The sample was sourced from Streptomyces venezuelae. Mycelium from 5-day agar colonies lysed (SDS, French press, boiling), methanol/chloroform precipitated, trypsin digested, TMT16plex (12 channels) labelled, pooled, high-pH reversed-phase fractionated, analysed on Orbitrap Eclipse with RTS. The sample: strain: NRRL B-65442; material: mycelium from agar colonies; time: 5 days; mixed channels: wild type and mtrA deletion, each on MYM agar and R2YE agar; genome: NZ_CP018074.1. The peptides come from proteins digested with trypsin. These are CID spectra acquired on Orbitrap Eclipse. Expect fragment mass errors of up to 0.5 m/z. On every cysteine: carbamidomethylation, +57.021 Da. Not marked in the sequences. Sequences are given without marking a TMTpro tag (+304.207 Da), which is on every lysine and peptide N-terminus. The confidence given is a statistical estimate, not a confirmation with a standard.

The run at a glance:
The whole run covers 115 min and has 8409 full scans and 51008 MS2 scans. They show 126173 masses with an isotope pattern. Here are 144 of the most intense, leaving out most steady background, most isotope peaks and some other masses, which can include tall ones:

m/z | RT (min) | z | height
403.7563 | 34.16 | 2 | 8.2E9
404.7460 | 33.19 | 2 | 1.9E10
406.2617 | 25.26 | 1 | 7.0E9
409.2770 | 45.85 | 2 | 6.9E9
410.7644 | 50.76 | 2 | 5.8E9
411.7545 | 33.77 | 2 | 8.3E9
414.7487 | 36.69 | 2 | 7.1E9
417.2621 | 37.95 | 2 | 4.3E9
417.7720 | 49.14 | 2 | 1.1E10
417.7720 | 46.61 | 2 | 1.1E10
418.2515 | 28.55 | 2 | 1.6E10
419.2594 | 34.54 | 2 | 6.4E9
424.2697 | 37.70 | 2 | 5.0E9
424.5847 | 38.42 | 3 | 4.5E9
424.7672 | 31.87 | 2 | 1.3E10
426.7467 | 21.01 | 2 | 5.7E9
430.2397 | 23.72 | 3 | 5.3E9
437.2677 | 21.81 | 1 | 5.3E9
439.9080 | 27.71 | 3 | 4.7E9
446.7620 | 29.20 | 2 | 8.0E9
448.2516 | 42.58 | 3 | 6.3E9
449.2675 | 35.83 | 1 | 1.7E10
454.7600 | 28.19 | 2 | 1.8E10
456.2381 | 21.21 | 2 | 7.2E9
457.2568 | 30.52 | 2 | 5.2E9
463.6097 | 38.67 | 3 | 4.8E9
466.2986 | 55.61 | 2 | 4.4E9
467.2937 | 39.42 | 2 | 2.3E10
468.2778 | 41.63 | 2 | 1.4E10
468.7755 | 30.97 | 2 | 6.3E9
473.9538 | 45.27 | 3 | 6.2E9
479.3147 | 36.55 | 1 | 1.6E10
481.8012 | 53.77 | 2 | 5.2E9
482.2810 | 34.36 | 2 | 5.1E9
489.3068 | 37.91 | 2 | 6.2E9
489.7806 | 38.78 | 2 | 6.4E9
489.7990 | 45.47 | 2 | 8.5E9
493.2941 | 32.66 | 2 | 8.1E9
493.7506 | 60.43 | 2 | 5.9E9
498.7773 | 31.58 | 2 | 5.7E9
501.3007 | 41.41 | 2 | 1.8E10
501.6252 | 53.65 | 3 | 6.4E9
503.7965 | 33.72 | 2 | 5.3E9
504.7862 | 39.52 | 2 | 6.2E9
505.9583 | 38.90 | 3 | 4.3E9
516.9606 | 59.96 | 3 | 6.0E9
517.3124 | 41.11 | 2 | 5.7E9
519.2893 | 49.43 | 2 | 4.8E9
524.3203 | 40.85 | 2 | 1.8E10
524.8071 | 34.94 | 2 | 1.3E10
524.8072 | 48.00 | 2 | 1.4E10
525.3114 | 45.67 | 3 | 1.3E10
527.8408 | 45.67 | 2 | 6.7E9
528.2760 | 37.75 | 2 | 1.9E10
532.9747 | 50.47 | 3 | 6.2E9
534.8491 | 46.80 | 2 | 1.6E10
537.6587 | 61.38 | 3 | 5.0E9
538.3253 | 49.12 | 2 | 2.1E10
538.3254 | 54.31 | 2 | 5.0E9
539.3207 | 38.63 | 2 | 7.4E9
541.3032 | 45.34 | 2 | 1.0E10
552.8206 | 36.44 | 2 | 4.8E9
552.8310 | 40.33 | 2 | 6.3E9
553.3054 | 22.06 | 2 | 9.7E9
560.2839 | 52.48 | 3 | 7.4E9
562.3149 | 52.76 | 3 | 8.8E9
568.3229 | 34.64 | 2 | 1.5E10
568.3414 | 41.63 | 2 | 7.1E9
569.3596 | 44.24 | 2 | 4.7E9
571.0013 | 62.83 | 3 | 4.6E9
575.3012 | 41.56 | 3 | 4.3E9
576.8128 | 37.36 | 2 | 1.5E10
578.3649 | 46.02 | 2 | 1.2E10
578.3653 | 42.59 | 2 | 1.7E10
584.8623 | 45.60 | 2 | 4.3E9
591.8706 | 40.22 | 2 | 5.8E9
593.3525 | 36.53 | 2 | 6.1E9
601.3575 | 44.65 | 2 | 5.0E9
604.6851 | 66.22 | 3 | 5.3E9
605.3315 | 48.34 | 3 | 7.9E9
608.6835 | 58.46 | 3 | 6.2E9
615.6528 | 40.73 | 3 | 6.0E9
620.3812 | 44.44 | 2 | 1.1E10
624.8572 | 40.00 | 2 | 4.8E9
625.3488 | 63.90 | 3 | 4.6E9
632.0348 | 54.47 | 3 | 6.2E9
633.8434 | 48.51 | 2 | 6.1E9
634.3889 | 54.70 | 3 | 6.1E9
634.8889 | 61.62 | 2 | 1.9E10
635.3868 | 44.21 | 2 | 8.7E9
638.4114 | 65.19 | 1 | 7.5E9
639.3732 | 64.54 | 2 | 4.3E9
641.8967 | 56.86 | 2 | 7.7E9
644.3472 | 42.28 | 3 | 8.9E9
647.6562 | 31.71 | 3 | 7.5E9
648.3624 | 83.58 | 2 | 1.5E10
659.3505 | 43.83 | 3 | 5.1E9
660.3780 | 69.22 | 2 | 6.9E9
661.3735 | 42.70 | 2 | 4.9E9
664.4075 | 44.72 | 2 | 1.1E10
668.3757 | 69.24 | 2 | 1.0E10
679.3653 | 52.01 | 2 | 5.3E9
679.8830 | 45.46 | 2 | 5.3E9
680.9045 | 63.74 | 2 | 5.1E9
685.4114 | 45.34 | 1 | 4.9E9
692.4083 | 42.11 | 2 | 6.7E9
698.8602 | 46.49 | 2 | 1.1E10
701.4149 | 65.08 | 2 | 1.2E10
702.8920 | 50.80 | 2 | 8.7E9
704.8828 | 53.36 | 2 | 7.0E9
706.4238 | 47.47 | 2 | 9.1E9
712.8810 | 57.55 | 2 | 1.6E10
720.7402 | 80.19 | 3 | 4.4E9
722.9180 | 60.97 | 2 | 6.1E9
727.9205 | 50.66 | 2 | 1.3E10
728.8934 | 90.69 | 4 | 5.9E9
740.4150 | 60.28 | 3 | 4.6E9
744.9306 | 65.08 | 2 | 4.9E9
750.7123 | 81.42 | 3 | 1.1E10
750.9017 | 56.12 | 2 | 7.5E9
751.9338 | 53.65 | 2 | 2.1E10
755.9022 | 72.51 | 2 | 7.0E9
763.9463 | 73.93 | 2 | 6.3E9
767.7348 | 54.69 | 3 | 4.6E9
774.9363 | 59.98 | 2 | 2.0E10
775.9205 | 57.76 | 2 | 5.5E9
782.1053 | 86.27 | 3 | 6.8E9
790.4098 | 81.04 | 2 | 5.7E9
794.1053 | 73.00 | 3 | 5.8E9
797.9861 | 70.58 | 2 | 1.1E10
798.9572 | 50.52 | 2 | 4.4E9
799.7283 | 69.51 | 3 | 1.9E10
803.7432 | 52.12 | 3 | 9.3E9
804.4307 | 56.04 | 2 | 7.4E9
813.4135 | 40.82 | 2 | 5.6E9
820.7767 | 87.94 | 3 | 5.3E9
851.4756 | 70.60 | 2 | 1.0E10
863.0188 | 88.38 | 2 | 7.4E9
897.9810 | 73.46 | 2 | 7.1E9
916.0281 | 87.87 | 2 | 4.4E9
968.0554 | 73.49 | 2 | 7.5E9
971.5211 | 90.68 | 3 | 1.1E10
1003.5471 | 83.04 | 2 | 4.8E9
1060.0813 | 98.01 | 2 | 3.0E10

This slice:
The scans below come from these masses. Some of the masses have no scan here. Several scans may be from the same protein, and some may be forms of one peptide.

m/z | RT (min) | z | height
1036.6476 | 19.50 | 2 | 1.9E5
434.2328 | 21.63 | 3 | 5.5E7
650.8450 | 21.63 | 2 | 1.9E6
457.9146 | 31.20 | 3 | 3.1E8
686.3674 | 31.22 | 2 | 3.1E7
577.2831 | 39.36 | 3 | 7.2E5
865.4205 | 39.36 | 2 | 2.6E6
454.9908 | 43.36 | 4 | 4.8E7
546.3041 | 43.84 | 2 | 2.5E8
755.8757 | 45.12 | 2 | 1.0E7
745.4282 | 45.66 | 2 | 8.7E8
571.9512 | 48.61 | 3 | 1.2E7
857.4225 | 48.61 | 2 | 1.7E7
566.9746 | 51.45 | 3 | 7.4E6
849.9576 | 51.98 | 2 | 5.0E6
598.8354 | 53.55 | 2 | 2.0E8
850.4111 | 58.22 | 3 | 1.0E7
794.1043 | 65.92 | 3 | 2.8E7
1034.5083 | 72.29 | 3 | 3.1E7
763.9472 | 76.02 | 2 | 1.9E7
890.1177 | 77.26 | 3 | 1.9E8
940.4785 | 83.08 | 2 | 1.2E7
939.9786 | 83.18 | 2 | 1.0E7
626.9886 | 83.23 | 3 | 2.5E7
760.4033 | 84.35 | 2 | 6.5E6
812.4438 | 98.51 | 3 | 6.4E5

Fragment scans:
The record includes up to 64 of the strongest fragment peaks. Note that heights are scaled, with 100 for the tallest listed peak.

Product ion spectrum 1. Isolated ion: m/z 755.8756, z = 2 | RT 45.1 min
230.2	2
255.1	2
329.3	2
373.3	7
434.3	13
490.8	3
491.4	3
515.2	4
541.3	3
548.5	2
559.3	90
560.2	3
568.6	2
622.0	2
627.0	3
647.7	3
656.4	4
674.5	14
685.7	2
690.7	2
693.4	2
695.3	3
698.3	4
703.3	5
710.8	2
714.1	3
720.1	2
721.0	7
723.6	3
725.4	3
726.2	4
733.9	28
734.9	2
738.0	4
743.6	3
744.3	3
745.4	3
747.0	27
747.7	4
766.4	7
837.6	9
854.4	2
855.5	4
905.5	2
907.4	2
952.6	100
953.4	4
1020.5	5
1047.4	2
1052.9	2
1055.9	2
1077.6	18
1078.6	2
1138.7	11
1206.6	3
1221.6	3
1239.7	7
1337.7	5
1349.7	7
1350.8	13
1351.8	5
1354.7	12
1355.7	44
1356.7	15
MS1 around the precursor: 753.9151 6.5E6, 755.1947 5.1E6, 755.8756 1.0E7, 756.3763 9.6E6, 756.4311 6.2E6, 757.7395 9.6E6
Peak identities: 373.3 (y3) | 559.3 (y5) | 674.5 (y6) | 1020.5 (y10) | 1077.6 (y11) | 434.3 (b1) | 491.4 (b2) | 548.5 (b3) | 766.4 (b5) | 837.6 (b6) | 952.6 (b7) | 1138.7 (b9) | 1239.7 (b10) | 541.3 (y5-H2O) | 656.4 (y6-H2O) | 1221.6 (b10-H2O) | 747.0 (parent-H2O++) | 560.2 (y5 13C) | 1078.6 (y11 13C)
Interpretation: EGGFAADGETPR
Estimated confidence: 99%

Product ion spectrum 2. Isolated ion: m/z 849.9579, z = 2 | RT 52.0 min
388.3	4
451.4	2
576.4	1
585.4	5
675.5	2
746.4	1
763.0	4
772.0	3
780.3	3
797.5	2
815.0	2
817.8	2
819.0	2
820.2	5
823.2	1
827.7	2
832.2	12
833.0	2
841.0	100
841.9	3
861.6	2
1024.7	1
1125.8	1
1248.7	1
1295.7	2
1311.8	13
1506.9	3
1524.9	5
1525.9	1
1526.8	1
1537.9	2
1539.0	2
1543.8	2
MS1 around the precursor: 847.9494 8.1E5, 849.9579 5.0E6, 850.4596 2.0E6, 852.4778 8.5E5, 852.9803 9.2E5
Peak identities: 388.3 (y3) | 861.6 (b6) | 1311.8 (b10) | 1524.9 (b12) | 763.0 (b12++) | 1506.9 (b12-H2O) | 841.0 (parent-H2O++) | 1525.9 (b12 13C)
Interpretation: ASLVGEYTADGRR
Estimated confidence: 99%

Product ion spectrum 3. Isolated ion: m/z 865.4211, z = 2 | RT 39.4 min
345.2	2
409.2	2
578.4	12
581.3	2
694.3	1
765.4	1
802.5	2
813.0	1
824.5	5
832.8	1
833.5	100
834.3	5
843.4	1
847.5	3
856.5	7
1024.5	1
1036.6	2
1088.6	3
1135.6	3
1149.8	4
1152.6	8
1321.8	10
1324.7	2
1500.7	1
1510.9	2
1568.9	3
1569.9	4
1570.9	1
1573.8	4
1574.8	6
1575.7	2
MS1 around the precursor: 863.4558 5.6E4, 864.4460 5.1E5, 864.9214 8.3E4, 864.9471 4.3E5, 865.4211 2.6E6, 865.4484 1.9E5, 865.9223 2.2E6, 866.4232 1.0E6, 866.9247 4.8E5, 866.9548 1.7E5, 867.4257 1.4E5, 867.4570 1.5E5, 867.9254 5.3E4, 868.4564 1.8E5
Peak identities: 409.2 (y3) | 581.3 (y5) | 694.3 (y6) | 1024.5 (y10) | 1152.6 (y11) | 1324.7 (y13) | 578.4 (b3) | 1036.6 (b8) | 1149.8 (b9) | 1321.8 (b11) | 1135.6 (y11-NH3) | 847.5 (b6-NH3) | 856.5 (parent-H2O++)
Interpretation: TGDQGTTALGDM[+15.9949]SR
Estimated confidence: 99%

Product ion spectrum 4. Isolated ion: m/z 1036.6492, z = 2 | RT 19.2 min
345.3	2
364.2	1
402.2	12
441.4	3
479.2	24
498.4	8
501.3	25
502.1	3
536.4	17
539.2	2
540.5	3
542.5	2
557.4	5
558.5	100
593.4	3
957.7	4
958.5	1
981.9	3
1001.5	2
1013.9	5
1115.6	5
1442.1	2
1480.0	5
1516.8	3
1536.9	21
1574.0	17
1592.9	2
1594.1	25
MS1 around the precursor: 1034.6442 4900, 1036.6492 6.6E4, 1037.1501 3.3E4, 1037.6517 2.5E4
Peak identities: nothing assigned
Interpretation: unknown

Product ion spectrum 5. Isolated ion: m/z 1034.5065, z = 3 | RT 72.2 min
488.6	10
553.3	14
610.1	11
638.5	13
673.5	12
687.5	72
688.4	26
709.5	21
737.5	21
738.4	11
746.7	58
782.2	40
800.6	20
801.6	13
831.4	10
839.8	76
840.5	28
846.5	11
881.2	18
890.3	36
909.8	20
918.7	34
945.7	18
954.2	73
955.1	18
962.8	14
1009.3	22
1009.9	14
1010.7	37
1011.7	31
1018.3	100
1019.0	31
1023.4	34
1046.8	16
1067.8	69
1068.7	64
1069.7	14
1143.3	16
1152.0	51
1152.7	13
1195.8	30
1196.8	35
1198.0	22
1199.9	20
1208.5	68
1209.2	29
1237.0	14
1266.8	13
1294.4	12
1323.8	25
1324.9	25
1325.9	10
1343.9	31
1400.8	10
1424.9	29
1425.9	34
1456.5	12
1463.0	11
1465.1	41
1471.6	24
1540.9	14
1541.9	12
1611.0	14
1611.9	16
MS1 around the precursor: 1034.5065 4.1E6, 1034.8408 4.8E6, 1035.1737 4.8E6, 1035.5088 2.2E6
Peak identities: 687.5 (y6) | 800.6 (y7) | 1010.7 (y9) | 1067.8 (y10) | 1195.8 (y11) | 1266.8 (y12) | 1323.8 (y13) | 1424.9 (y14) | 1611.0 (y16) | 709.5 (b4) | 846.5 (b5) | 488.6 (b6++) | 610.1 (b8++) | 638.5 (b9++) | 746.7 (b11++) | 782.2 (b12++) | 839.8 (b13++) | 890.3 (b14++) | 918.7 (b15++) | 954.2 (b16++) | 1018.3 (b17++) | 1046.8 (b18++) | 1152.0 (b20++) | 1208.5 (b21++) | 1237.0 (b22++) | 881.2 (b14-H2O++) | 909.8 (y26+++ or b15-H2O++) | 688.4 (y6 13C) | 801.6 (y7 13C) | 1324.9 (y13 13C) | 1611.9 (y16 13C)
Interpretation: AAFDHEENGSEADTGAQGPLLGNVLER
Estimated confidence: 99%

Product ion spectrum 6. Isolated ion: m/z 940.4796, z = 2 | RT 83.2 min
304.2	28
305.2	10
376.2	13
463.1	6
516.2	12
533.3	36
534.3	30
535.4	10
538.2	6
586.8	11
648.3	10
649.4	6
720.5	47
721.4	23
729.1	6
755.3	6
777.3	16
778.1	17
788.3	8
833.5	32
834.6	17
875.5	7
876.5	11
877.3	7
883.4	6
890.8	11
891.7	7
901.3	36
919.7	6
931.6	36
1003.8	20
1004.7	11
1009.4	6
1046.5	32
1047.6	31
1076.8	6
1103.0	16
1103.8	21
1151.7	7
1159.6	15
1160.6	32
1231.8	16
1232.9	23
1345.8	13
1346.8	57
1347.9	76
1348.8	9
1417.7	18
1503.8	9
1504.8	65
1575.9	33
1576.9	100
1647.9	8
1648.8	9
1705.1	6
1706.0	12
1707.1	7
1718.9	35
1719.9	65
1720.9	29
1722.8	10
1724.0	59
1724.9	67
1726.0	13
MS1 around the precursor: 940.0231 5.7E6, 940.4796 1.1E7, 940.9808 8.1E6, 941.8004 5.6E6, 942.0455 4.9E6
Peak identities: 304.2 (y2) | 533.3 (y4) | 648.3 (y5) | 777.3 (y6) | 876.5 (y7) | 1046.5 (y9) | 1159.6 (y10) | 1345.8 (y11) | 1503.8 (y13) | 376.2 (b1) | 720.5 (b4) | 833.5 (b5) | 1003.8 (b7) | 1231.8 (b9) | 1346.8 (b10) | 1575.9 (b12) | 1705.1 (b13) | 649.4 (y5 13C) | 721.4 (b4 13C) | 834.6 (b5 13C) | 877.3 (y7 13C) | 1004.7 (b7 13C)
Interpretation: ASAWLGLVEDNDER selected as M+1
Estimated confidence: 99%

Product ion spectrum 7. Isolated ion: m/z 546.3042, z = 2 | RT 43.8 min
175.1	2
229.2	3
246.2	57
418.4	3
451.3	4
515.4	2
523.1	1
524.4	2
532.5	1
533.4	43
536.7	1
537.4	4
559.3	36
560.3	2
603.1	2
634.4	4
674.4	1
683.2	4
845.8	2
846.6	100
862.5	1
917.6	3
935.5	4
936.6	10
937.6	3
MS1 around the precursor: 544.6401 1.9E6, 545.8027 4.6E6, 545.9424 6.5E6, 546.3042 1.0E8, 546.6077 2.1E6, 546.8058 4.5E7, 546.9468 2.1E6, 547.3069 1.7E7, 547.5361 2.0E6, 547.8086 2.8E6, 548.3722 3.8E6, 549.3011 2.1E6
Peak identities: 246.2 (y2) | 559.3 (y5) | 418.4 (b1) | 533.4 (b2) | 634.4 (b3) | 846.6 (b5) | 917.6 (b6) | 229.2 (y2-NH3) | 515.4 (b2-H2O) | 537.4 (parent-H2O++) | 560.3 (y5 13C)
Interpretation: LDTPDAR
Estimated confidence: 98%

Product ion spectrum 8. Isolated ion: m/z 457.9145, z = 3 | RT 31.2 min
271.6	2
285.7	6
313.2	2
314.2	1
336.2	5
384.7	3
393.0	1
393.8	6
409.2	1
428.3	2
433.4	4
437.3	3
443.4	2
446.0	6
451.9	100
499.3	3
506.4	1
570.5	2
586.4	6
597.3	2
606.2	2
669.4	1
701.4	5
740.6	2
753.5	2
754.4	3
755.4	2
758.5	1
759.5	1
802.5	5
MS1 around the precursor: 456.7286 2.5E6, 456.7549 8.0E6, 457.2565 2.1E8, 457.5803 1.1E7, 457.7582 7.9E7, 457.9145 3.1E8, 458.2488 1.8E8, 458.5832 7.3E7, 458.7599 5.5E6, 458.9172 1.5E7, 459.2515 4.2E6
Peak identities: 499.3 (y4) | 586.4 (y5) | 701.4 (y6) | 802.5 (y7) | 433.4 (b2) | 336.2 (b4++) | 393.8 (b5++) | 437.3 (b6++) | 384.7 (b5-H2O++) | 451.9 (parent-H2O+++)
Interpretation: GAHTDSPNLR
Estimated confidence: 98%

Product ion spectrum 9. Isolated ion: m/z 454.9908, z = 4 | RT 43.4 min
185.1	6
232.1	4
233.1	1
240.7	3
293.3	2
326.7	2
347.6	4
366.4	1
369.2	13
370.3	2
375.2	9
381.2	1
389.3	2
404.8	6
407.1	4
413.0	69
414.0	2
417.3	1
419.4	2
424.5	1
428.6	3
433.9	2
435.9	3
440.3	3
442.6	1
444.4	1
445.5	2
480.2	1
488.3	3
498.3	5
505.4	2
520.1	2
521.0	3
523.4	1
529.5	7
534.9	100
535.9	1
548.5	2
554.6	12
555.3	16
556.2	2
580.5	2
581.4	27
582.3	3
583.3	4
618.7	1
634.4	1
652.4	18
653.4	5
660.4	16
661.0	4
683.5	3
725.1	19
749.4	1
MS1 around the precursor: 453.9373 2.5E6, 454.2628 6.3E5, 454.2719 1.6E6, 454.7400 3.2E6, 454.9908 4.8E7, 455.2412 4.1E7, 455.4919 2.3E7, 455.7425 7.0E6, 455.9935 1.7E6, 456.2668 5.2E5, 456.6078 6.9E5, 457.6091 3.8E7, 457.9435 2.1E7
Peak identities: 232.1 (y2) | 369.2 (y3) | 498.3 (y4) | 555.3 (y5) | 375.2 (y7++) | 505.4 (y9++) | 413.0 (y11+++) | 683.5 (y12++) | 581.4 (b2) | 404.8 (b4++) | 534.9 (b6++) | 660.4 (b9++) | 725.1 (b10++) | 652.4 (y6 or b3) | 370.3 (y3 13C) | 556.2 (y5 13C) | 582.3 (b2 13C)
Interpretation: FEARPYPPGEHGR
Estimated confidence: 99%

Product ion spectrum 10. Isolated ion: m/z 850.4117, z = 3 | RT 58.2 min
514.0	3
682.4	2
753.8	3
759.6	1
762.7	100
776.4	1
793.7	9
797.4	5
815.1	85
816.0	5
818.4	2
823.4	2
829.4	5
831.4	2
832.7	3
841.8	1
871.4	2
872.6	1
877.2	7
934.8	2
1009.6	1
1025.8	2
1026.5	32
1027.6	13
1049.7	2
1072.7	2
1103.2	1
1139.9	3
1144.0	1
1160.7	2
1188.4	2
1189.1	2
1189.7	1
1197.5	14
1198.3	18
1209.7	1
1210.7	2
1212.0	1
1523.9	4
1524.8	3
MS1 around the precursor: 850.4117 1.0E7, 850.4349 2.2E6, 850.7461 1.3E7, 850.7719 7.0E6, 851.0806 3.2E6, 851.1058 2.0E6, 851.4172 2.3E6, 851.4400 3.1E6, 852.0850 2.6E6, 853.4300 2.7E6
Peak identities: 877.2 (y16++) | 682.4 (b3) | 797.4 (b4) | 1139.9 (b18++) | 762.7 (y14++ or b11++) | 1026.5 (y9 or b6)
Interpretation: TFEDNDPSIAESYGYAGRPR
Estimated confidence: 90%

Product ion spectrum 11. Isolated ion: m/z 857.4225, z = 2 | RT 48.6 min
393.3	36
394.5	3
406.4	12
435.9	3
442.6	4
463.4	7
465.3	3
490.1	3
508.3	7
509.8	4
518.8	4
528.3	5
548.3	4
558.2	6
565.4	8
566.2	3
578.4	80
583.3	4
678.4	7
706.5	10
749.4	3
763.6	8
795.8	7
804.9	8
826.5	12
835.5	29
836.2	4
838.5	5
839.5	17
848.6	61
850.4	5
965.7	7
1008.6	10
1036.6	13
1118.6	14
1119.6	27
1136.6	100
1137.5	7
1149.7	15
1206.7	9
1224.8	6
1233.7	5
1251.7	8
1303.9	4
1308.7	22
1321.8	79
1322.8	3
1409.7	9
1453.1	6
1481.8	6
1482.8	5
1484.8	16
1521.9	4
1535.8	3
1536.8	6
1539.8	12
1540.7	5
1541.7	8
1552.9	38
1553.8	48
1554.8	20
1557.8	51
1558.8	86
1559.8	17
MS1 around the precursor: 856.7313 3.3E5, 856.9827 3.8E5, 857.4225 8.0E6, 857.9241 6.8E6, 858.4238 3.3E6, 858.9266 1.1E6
Relative to scan 3, this peptide measures about 16.00 Da lighter. Shared peaks include that scan's b3, b8, b9 and b11. Shifted by that mass: that scan's y3 to 393.3, y5 to 565.4, y10 to 1008.6, y11 to 1136.6, y13 to 1308.7.
Peak identities: 393.3 (y3) | 508.3 (y4) | 565.4 (y5) | 749.4 (y7) | 850.4 (y8) | 1008.6 (y10) | 1136.6 (y11) | 1251.7 (y12) | 1308.7 (y13) | 406.4 (b1) | 463.4 (b2) | 578.4 (b3) | 706.5 (b4) | 763.6 (b5) | 965.7 (b7) | 1036.6 (b8) | 1149.7 (b9) | 1206.7 (b10) | 1321.8 (b11) | 1539.8 (b13) | 548.3 (y5-NH3) | 1118.6 (y11-H2O) | 1119.6 (y11-NH3) | 1233.7 (y12-H2O) | 1521.9 (b13-H2O) | 848.6 (parent-H2O++) | 566.2 (y5 13C) | 1137.5 (y11 13C) | 1322.8 (b11 13C) | 1540.7 (b13 13C)
Interpretation: TGDQGTTALGDMSR
Estimated confidence: 99%

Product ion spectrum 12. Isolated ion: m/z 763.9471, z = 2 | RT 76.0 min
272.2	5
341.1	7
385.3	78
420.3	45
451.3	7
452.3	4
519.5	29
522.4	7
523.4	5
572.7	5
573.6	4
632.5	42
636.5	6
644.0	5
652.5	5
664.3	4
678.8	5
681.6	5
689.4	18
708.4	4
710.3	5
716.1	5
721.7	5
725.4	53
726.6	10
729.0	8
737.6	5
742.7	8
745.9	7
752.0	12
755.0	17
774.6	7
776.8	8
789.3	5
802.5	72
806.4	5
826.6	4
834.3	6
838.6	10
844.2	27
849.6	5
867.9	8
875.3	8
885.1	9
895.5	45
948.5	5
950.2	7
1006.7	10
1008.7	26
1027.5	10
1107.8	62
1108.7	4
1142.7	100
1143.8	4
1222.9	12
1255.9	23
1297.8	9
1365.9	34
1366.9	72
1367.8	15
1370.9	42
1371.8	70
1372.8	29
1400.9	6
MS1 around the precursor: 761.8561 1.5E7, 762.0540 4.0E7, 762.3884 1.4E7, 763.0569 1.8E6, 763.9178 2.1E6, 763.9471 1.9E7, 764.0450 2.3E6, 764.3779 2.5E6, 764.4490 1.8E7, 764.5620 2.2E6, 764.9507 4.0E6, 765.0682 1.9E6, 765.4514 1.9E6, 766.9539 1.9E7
Peak identities: 272.2 (y2) | 385.3 (y3) | 725.4 (y6) | 838.6 (y7) | 895.5 (y8) | 1008.7 (y9) | 1107.8 (y10) | 420.3 (b1) | 519.5 (b2) | 632.5 (b3) | 689.4 (b4) | 802.5 (b5) | 1142.7 (b8) | 1255.9 (b9) | 708.4 (y6-NH3) | 774.6 (a5) | 755.0 (parent-H2O++) | 726.6 (y6 13C) | 1108.7 (y10 13C) | 1143.8 (b8 13C)
Interpretation: DVIGLPQDLPR
Estimated confidence: 99%

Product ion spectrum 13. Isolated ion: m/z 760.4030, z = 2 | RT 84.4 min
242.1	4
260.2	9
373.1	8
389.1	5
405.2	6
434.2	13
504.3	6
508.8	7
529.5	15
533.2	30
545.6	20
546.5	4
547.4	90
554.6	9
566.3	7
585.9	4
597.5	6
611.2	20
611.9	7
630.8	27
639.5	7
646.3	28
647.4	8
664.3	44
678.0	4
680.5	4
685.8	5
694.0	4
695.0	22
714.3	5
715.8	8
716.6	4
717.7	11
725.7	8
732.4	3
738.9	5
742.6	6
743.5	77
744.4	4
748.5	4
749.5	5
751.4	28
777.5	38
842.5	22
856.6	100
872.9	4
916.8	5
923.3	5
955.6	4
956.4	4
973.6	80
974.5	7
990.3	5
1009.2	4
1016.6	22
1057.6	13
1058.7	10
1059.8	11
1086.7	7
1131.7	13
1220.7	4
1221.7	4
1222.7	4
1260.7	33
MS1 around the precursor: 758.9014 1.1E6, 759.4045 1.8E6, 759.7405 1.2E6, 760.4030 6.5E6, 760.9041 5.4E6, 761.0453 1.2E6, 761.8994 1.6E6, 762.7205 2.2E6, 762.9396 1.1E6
Peak identities: 260.2 (y2) | 389.1 (y3) | 504.3 (y4) | 664.3 (y5) | 777.5 (y6) | 973.6 (y8) | 1086.7 (y9) | 434.2 (b1) | 547.4 (b2) | 743.5 (b4) | 856.6 (b5) | 1016.6 (b6) | 1131.7 (b7) | 1260.7 (b8) | 646.3 (y5-H2O) | 955.6 (y8-H2O) | 529.5 (b2-H2O) | 751.4 (parent-H2O++) | 744.4 (b4 13C) | 974.5 (y8 13C)
Interpretation: EIPVICDEQL
Estimated confidence: 99%

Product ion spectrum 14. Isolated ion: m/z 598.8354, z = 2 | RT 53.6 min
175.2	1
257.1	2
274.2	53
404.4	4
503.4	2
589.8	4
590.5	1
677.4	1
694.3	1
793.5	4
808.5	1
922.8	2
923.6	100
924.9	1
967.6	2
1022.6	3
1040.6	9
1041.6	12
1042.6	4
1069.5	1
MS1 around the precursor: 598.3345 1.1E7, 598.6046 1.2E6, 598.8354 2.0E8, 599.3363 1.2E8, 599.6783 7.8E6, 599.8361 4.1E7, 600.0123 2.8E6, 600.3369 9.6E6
Peak identities: 175.2 (y1) | 274.2 (y2) | 694.3 (y6) | 793.5 (y7) | 404.4 (b1) | 503.4 (b2) | 808.5 (b5) | 923.6 (b6) | 1022.6 (b7) | 257.1 (y2-NH3) | 589.8 (parent-H2O++)
Interpretation: VVSSMDVR
Estimated confidence: 99%

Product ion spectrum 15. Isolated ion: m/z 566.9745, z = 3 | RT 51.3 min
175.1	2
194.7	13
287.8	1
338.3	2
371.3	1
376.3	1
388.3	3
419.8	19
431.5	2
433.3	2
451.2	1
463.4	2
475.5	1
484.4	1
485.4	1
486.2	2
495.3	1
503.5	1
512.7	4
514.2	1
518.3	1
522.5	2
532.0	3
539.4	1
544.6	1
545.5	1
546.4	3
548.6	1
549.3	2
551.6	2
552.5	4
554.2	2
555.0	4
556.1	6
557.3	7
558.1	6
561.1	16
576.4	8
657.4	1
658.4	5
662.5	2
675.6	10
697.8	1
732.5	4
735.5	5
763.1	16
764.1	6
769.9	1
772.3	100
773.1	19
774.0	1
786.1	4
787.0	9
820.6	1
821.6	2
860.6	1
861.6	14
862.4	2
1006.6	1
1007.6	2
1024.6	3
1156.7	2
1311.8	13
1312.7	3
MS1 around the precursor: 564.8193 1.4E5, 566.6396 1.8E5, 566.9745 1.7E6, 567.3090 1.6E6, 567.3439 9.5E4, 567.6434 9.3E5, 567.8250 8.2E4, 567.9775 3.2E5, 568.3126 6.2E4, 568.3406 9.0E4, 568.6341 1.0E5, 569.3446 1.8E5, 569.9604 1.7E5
Same neutral mass as scan 2, at another charge. Shared peaks include that scan's b6, b10, b12++ and y3.
Peak identities: 175.1 (y1) | 388.3 (y3) | 194.7 (y3++) | 419.8 (y7++) | 576.4 (b3) | 732.5 (b5) | 861.6 (b6) | 1311.8 (b10) | 763.1 (b12++) | 486.2 (y4-NH3) | 557.3 (y5-NH3) | 658.4 (y6-NH3) | 1007.6 (y9-NH3) | 675.6 (b4 or y6) | 561.1 (parent-H2O+++) | 862.4 (b6 13C) | 1312.7 (b10 13C)
Interpretation: ASLVGEYTADGRR
Estimated confidence: 99%

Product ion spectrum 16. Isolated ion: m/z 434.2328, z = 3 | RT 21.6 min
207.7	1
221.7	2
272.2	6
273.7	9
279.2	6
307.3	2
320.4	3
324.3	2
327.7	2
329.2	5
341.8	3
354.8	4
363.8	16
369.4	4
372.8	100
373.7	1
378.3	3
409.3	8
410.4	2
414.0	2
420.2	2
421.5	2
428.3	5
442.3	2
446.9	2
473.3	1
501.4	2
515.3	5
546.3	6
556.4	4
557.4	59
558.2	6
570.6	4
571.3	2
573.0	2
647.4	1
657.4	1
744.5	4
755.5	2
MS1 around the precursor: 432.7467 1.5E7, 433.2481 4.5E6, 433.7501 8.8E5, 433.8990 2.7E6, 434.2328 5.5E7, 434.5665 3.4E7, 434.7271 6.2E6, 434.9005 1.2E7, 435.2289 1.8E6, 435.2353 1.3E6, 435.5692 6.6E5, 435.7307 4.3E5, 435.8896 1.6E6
Peak identities: 272.2 (y2) | 409.3 (y3) | 546.3 (y4) | 273.7 (y4++) | 744.5 (y6) | 372.8 (y6++) | 442.3 (b1) | 221.7 (b1++) | 557.4 (b2) | 279.2 (b2++) | 755.5 (b4) | 378.3 (b4++) | 446.9 (b5++) | 515.3 (b6++) | 363.8 (y6-H2O++) | 410.4 (y3 13C) | 558.2 (b2 13C)
Interpretation: HDPTHHPR
Estimated confidence: 99%

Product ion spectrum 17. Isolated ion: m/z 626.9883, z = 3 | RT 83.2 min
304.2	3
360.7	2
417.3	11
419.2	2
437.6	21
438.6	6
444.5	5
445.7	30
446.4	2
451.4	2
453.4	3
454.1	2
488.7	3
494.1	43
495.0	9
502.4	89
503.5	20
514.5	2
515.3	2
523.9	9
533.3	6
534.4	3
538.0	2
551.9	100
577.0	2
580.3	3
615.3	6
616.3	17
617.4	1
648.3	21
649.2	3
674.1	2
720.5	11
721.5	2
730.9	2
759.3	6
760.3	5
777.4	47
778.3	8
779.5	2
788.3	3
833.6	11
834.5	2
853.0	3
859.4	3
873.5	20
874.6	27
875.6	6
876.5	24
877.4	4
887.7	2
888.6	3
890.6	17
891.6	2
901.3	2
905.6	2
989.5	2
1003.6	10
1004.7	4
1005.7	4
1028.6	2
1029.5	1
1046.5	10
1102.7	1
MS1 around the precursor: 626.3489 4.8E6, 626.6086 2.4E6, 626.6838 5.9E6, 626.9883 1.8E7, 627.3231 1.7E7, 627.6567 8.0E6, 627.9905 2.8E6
Peak identities: 304.2 (y2) | 419.2 (y3) | 533.3 (y4) | 648.3 (y5) | 777.4 (y6) | 876.5 (y7) | 989.5 (y8) | 1046.5 (y9) | 523.9 (y9++) | 580.3 (y10++) | 534.4 (b3) | 720.5 (b4) | 833.6 (b5) | 417.3 (b5++) | 890.6 (b6) | 445.7 (b6++) | 1003.6 (b7) | 502.4 (b7++) | 1102.7 (b8) | 551.9 (b8++) | 616.3 (b9++) | 674.1 (b10++) | 853.0 (b13++) | 759.3 (y6-H2O) | 859.4 (y7-NH3) | 873.5 (b6-NH3) | 649.2 (y5 13C) | 721.5 (b4 13C) | 778.3 (y6 13C) | 834.5 (b5 13C) | 877.4 (y7 13C) | 891.6 (b6 13C) | 1004.7 (b7 13C)
Interpretation: ASAWLGLVEDNDER
Estimated confidence: 99%

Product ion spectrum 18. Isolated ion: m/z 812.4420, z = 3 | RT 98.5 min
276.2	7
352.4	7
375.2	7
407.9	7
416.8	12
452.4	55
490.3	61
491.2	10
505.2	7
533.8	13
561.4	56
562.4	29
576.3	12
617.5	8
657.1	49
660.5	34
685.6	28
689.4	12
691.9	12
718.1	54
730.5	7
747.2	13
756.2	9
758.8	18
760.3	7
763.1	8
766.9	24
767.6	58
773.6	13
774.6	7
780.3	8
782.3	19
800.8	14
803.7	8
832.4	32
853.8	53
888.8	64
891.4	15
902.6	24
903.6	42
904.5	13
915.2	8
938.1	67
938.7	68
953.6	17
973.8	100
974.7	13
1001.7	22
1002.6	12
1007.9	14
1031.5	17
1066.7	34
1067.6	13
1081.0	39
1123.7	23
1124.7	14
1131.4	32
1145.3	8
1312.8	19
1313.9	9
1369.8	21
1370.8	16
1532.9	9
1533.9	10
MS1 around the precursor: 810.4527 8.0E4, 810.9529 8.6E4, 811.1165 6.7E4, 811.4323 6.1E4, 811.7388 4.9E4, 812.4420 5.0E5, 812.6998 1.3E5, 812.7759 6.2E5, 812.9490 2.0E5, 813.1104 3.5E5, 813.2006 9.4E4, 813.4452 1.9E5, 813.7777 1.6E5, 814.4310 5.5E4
Peak identities: 276.2 (y2) | 375.2 (y3) | 490.3 (y4) | 561.4 (y5) | 660.5 (y6) | 773.6 (y7) | 902.6 (y8) | 1001.7 (y9) | 1312.8 (y12) | 657.1 (y12++) | 1369.8 (y13) | 685.6 (y13++) | 1532.9 (y14) | 766.9 (y14++) | 617.5 (b3) | 903.6 (b6) | 1066.7 (b7) | 1123.7 (b8) | 718.1 (b11++) | 1533.9 (b12) | 767.6 (b12++) | 832.4 (b13++) | 888.8 (b14++) | 938.1 (b15++) | 973.8 (b16++) | 1031.5 (b17++) | 1081.0 (b18++) | 1131.4 (b19++) | 491.2 (y4 13C) | 774.6 (y7 13C) | 904.5 (b6 13C) | 1002.6 (y9 13C) | 1067.6 (b7 13C) | 1124.7 (b8 13C) | 1313.9 (y12 13C) | 1370.8 (y13 13C)
Interpretation: VVNSQAYGPDVVELVADVTR
Estimated confidence: 99%

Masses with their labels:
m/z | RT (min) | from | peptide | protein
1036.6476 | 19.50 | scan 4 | unknown | -
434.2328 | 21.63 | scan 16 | HDPTHHPR | apeB
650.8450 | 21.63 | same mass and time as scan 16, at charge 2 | HDPTHHPR | apeB
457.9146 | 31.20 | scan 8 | GAHTDSPNLR | apeB
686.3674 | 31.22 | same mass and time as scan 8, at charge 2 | GAHTDSPNLR | apeB
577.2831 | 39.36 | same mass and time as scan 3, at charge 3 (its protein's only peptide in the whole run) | TGDQGTTALGDM[+15.9949]SR | Corrinoid adenosyltransferase (A0A5P2ANY9) (rests on one peptide)
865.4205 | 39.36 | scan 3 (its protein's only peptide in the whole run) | TGDQGTTALGDM[+15.9949]SR | Corrinoid adenosyltransferase (A0A5P2ANY9) (rests on one peptide)
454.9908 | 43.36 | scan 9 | FEARPYPPGEHGR | rpsD
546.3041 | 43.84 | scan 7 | LDTPDAR | Murein L,D-transpeptidase (A0A5P2ARJ4)
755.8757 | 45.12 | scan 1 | EGGFAADGETPR | rpsD
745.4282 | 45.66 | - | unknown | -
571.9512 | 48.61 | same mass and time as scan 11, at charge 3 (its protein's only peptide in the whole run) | TGDQGTTALGDMSR | Corrinoid adenosyltransferase (A0A5P2ANY9) (rests on one peptide)
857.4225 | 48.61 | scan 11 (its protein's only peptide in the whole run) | TGDQGTTALGDMSR | Corrinoid adenosyltransferase (A0A5P2ANY9) (rests on one peptide)
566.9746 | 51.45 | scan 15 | ASLVGEYTADGRR | Agd3 deacetylase domain-containing protein (A0A5P2AYL6)
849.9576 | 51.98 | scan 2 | ASLVGEYTADGRR | Agd3 deacetylase domain-containing protein (A0A5P2AYL6)
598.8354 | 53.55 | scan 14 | VVSSMDVR | Murein L,D-transpeptidase (A0A5P2ARJ4)
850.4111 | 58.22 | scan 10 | TFEDNDPSIAESYGYAGRPR | Agd3 deacetylase domain-containing protein (A0A5P2AYL6)
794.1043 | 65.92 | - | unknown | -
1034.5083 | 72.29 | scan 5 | AAFDHEENGSEADTGAQGPLLGNVLER | apeB
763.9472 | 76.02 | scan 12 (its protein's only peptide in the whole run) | DVIGLPQDLPR | Cysteine hydrolase (A0A5P2AND5) (rests on one peptide)
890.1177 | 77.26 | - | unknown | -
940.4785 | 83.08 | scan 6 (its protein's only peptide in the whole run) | ASAWLGLVEDNDER selected as M+1 | sepF (rests on one peptide)
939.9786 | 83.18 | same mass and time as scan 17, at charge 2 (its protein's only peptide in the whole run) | ASAWLGLVEDNDER | sepF (rests on one peptide)
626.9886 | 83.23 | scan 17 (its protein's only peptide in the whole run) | ASAWLGLVEDNDER | sepF (rests on one peptide)
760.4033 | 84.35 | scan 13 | EIPVICDEQL | rpsD
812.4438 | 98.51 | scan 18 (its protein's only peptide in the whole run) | VVNSQAYGPDVVELVADVTR | Secreted protein (A0A5P2BRQ3) (rests on one peptide)

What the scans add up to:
- Scans 1, 9 and 13: 3 peptides of Small ribosomal subunit protein uS4 (rpsD, A0A5P1ZHH0). These scans cover residues 27-39, 156-167 and 188-197 of its 204 residues.
- Scans 2, 10 and 15: 2 peptides of Agd3 deacetylase domain-containing protein (DEJ46_28950, A0A5P2AYL6). These scans cover residues 191-210 and 227-239 of its 696 residues.
- Scans 5, 8 and 16: 3 peptides of Probable M18 family aminopeptidase 2 (apeB, A0A5P2ATL5). These scans cover residues 90-99, 266-292 and 330-337 of its 435 residues.
- Scans 7 and 14: 2 peptides of Murein L,D-transpeptidase (DEJ46_14845, A0A5P2ARJ4). These scans cover residues 171-177 and 201-208 of its 295 residues.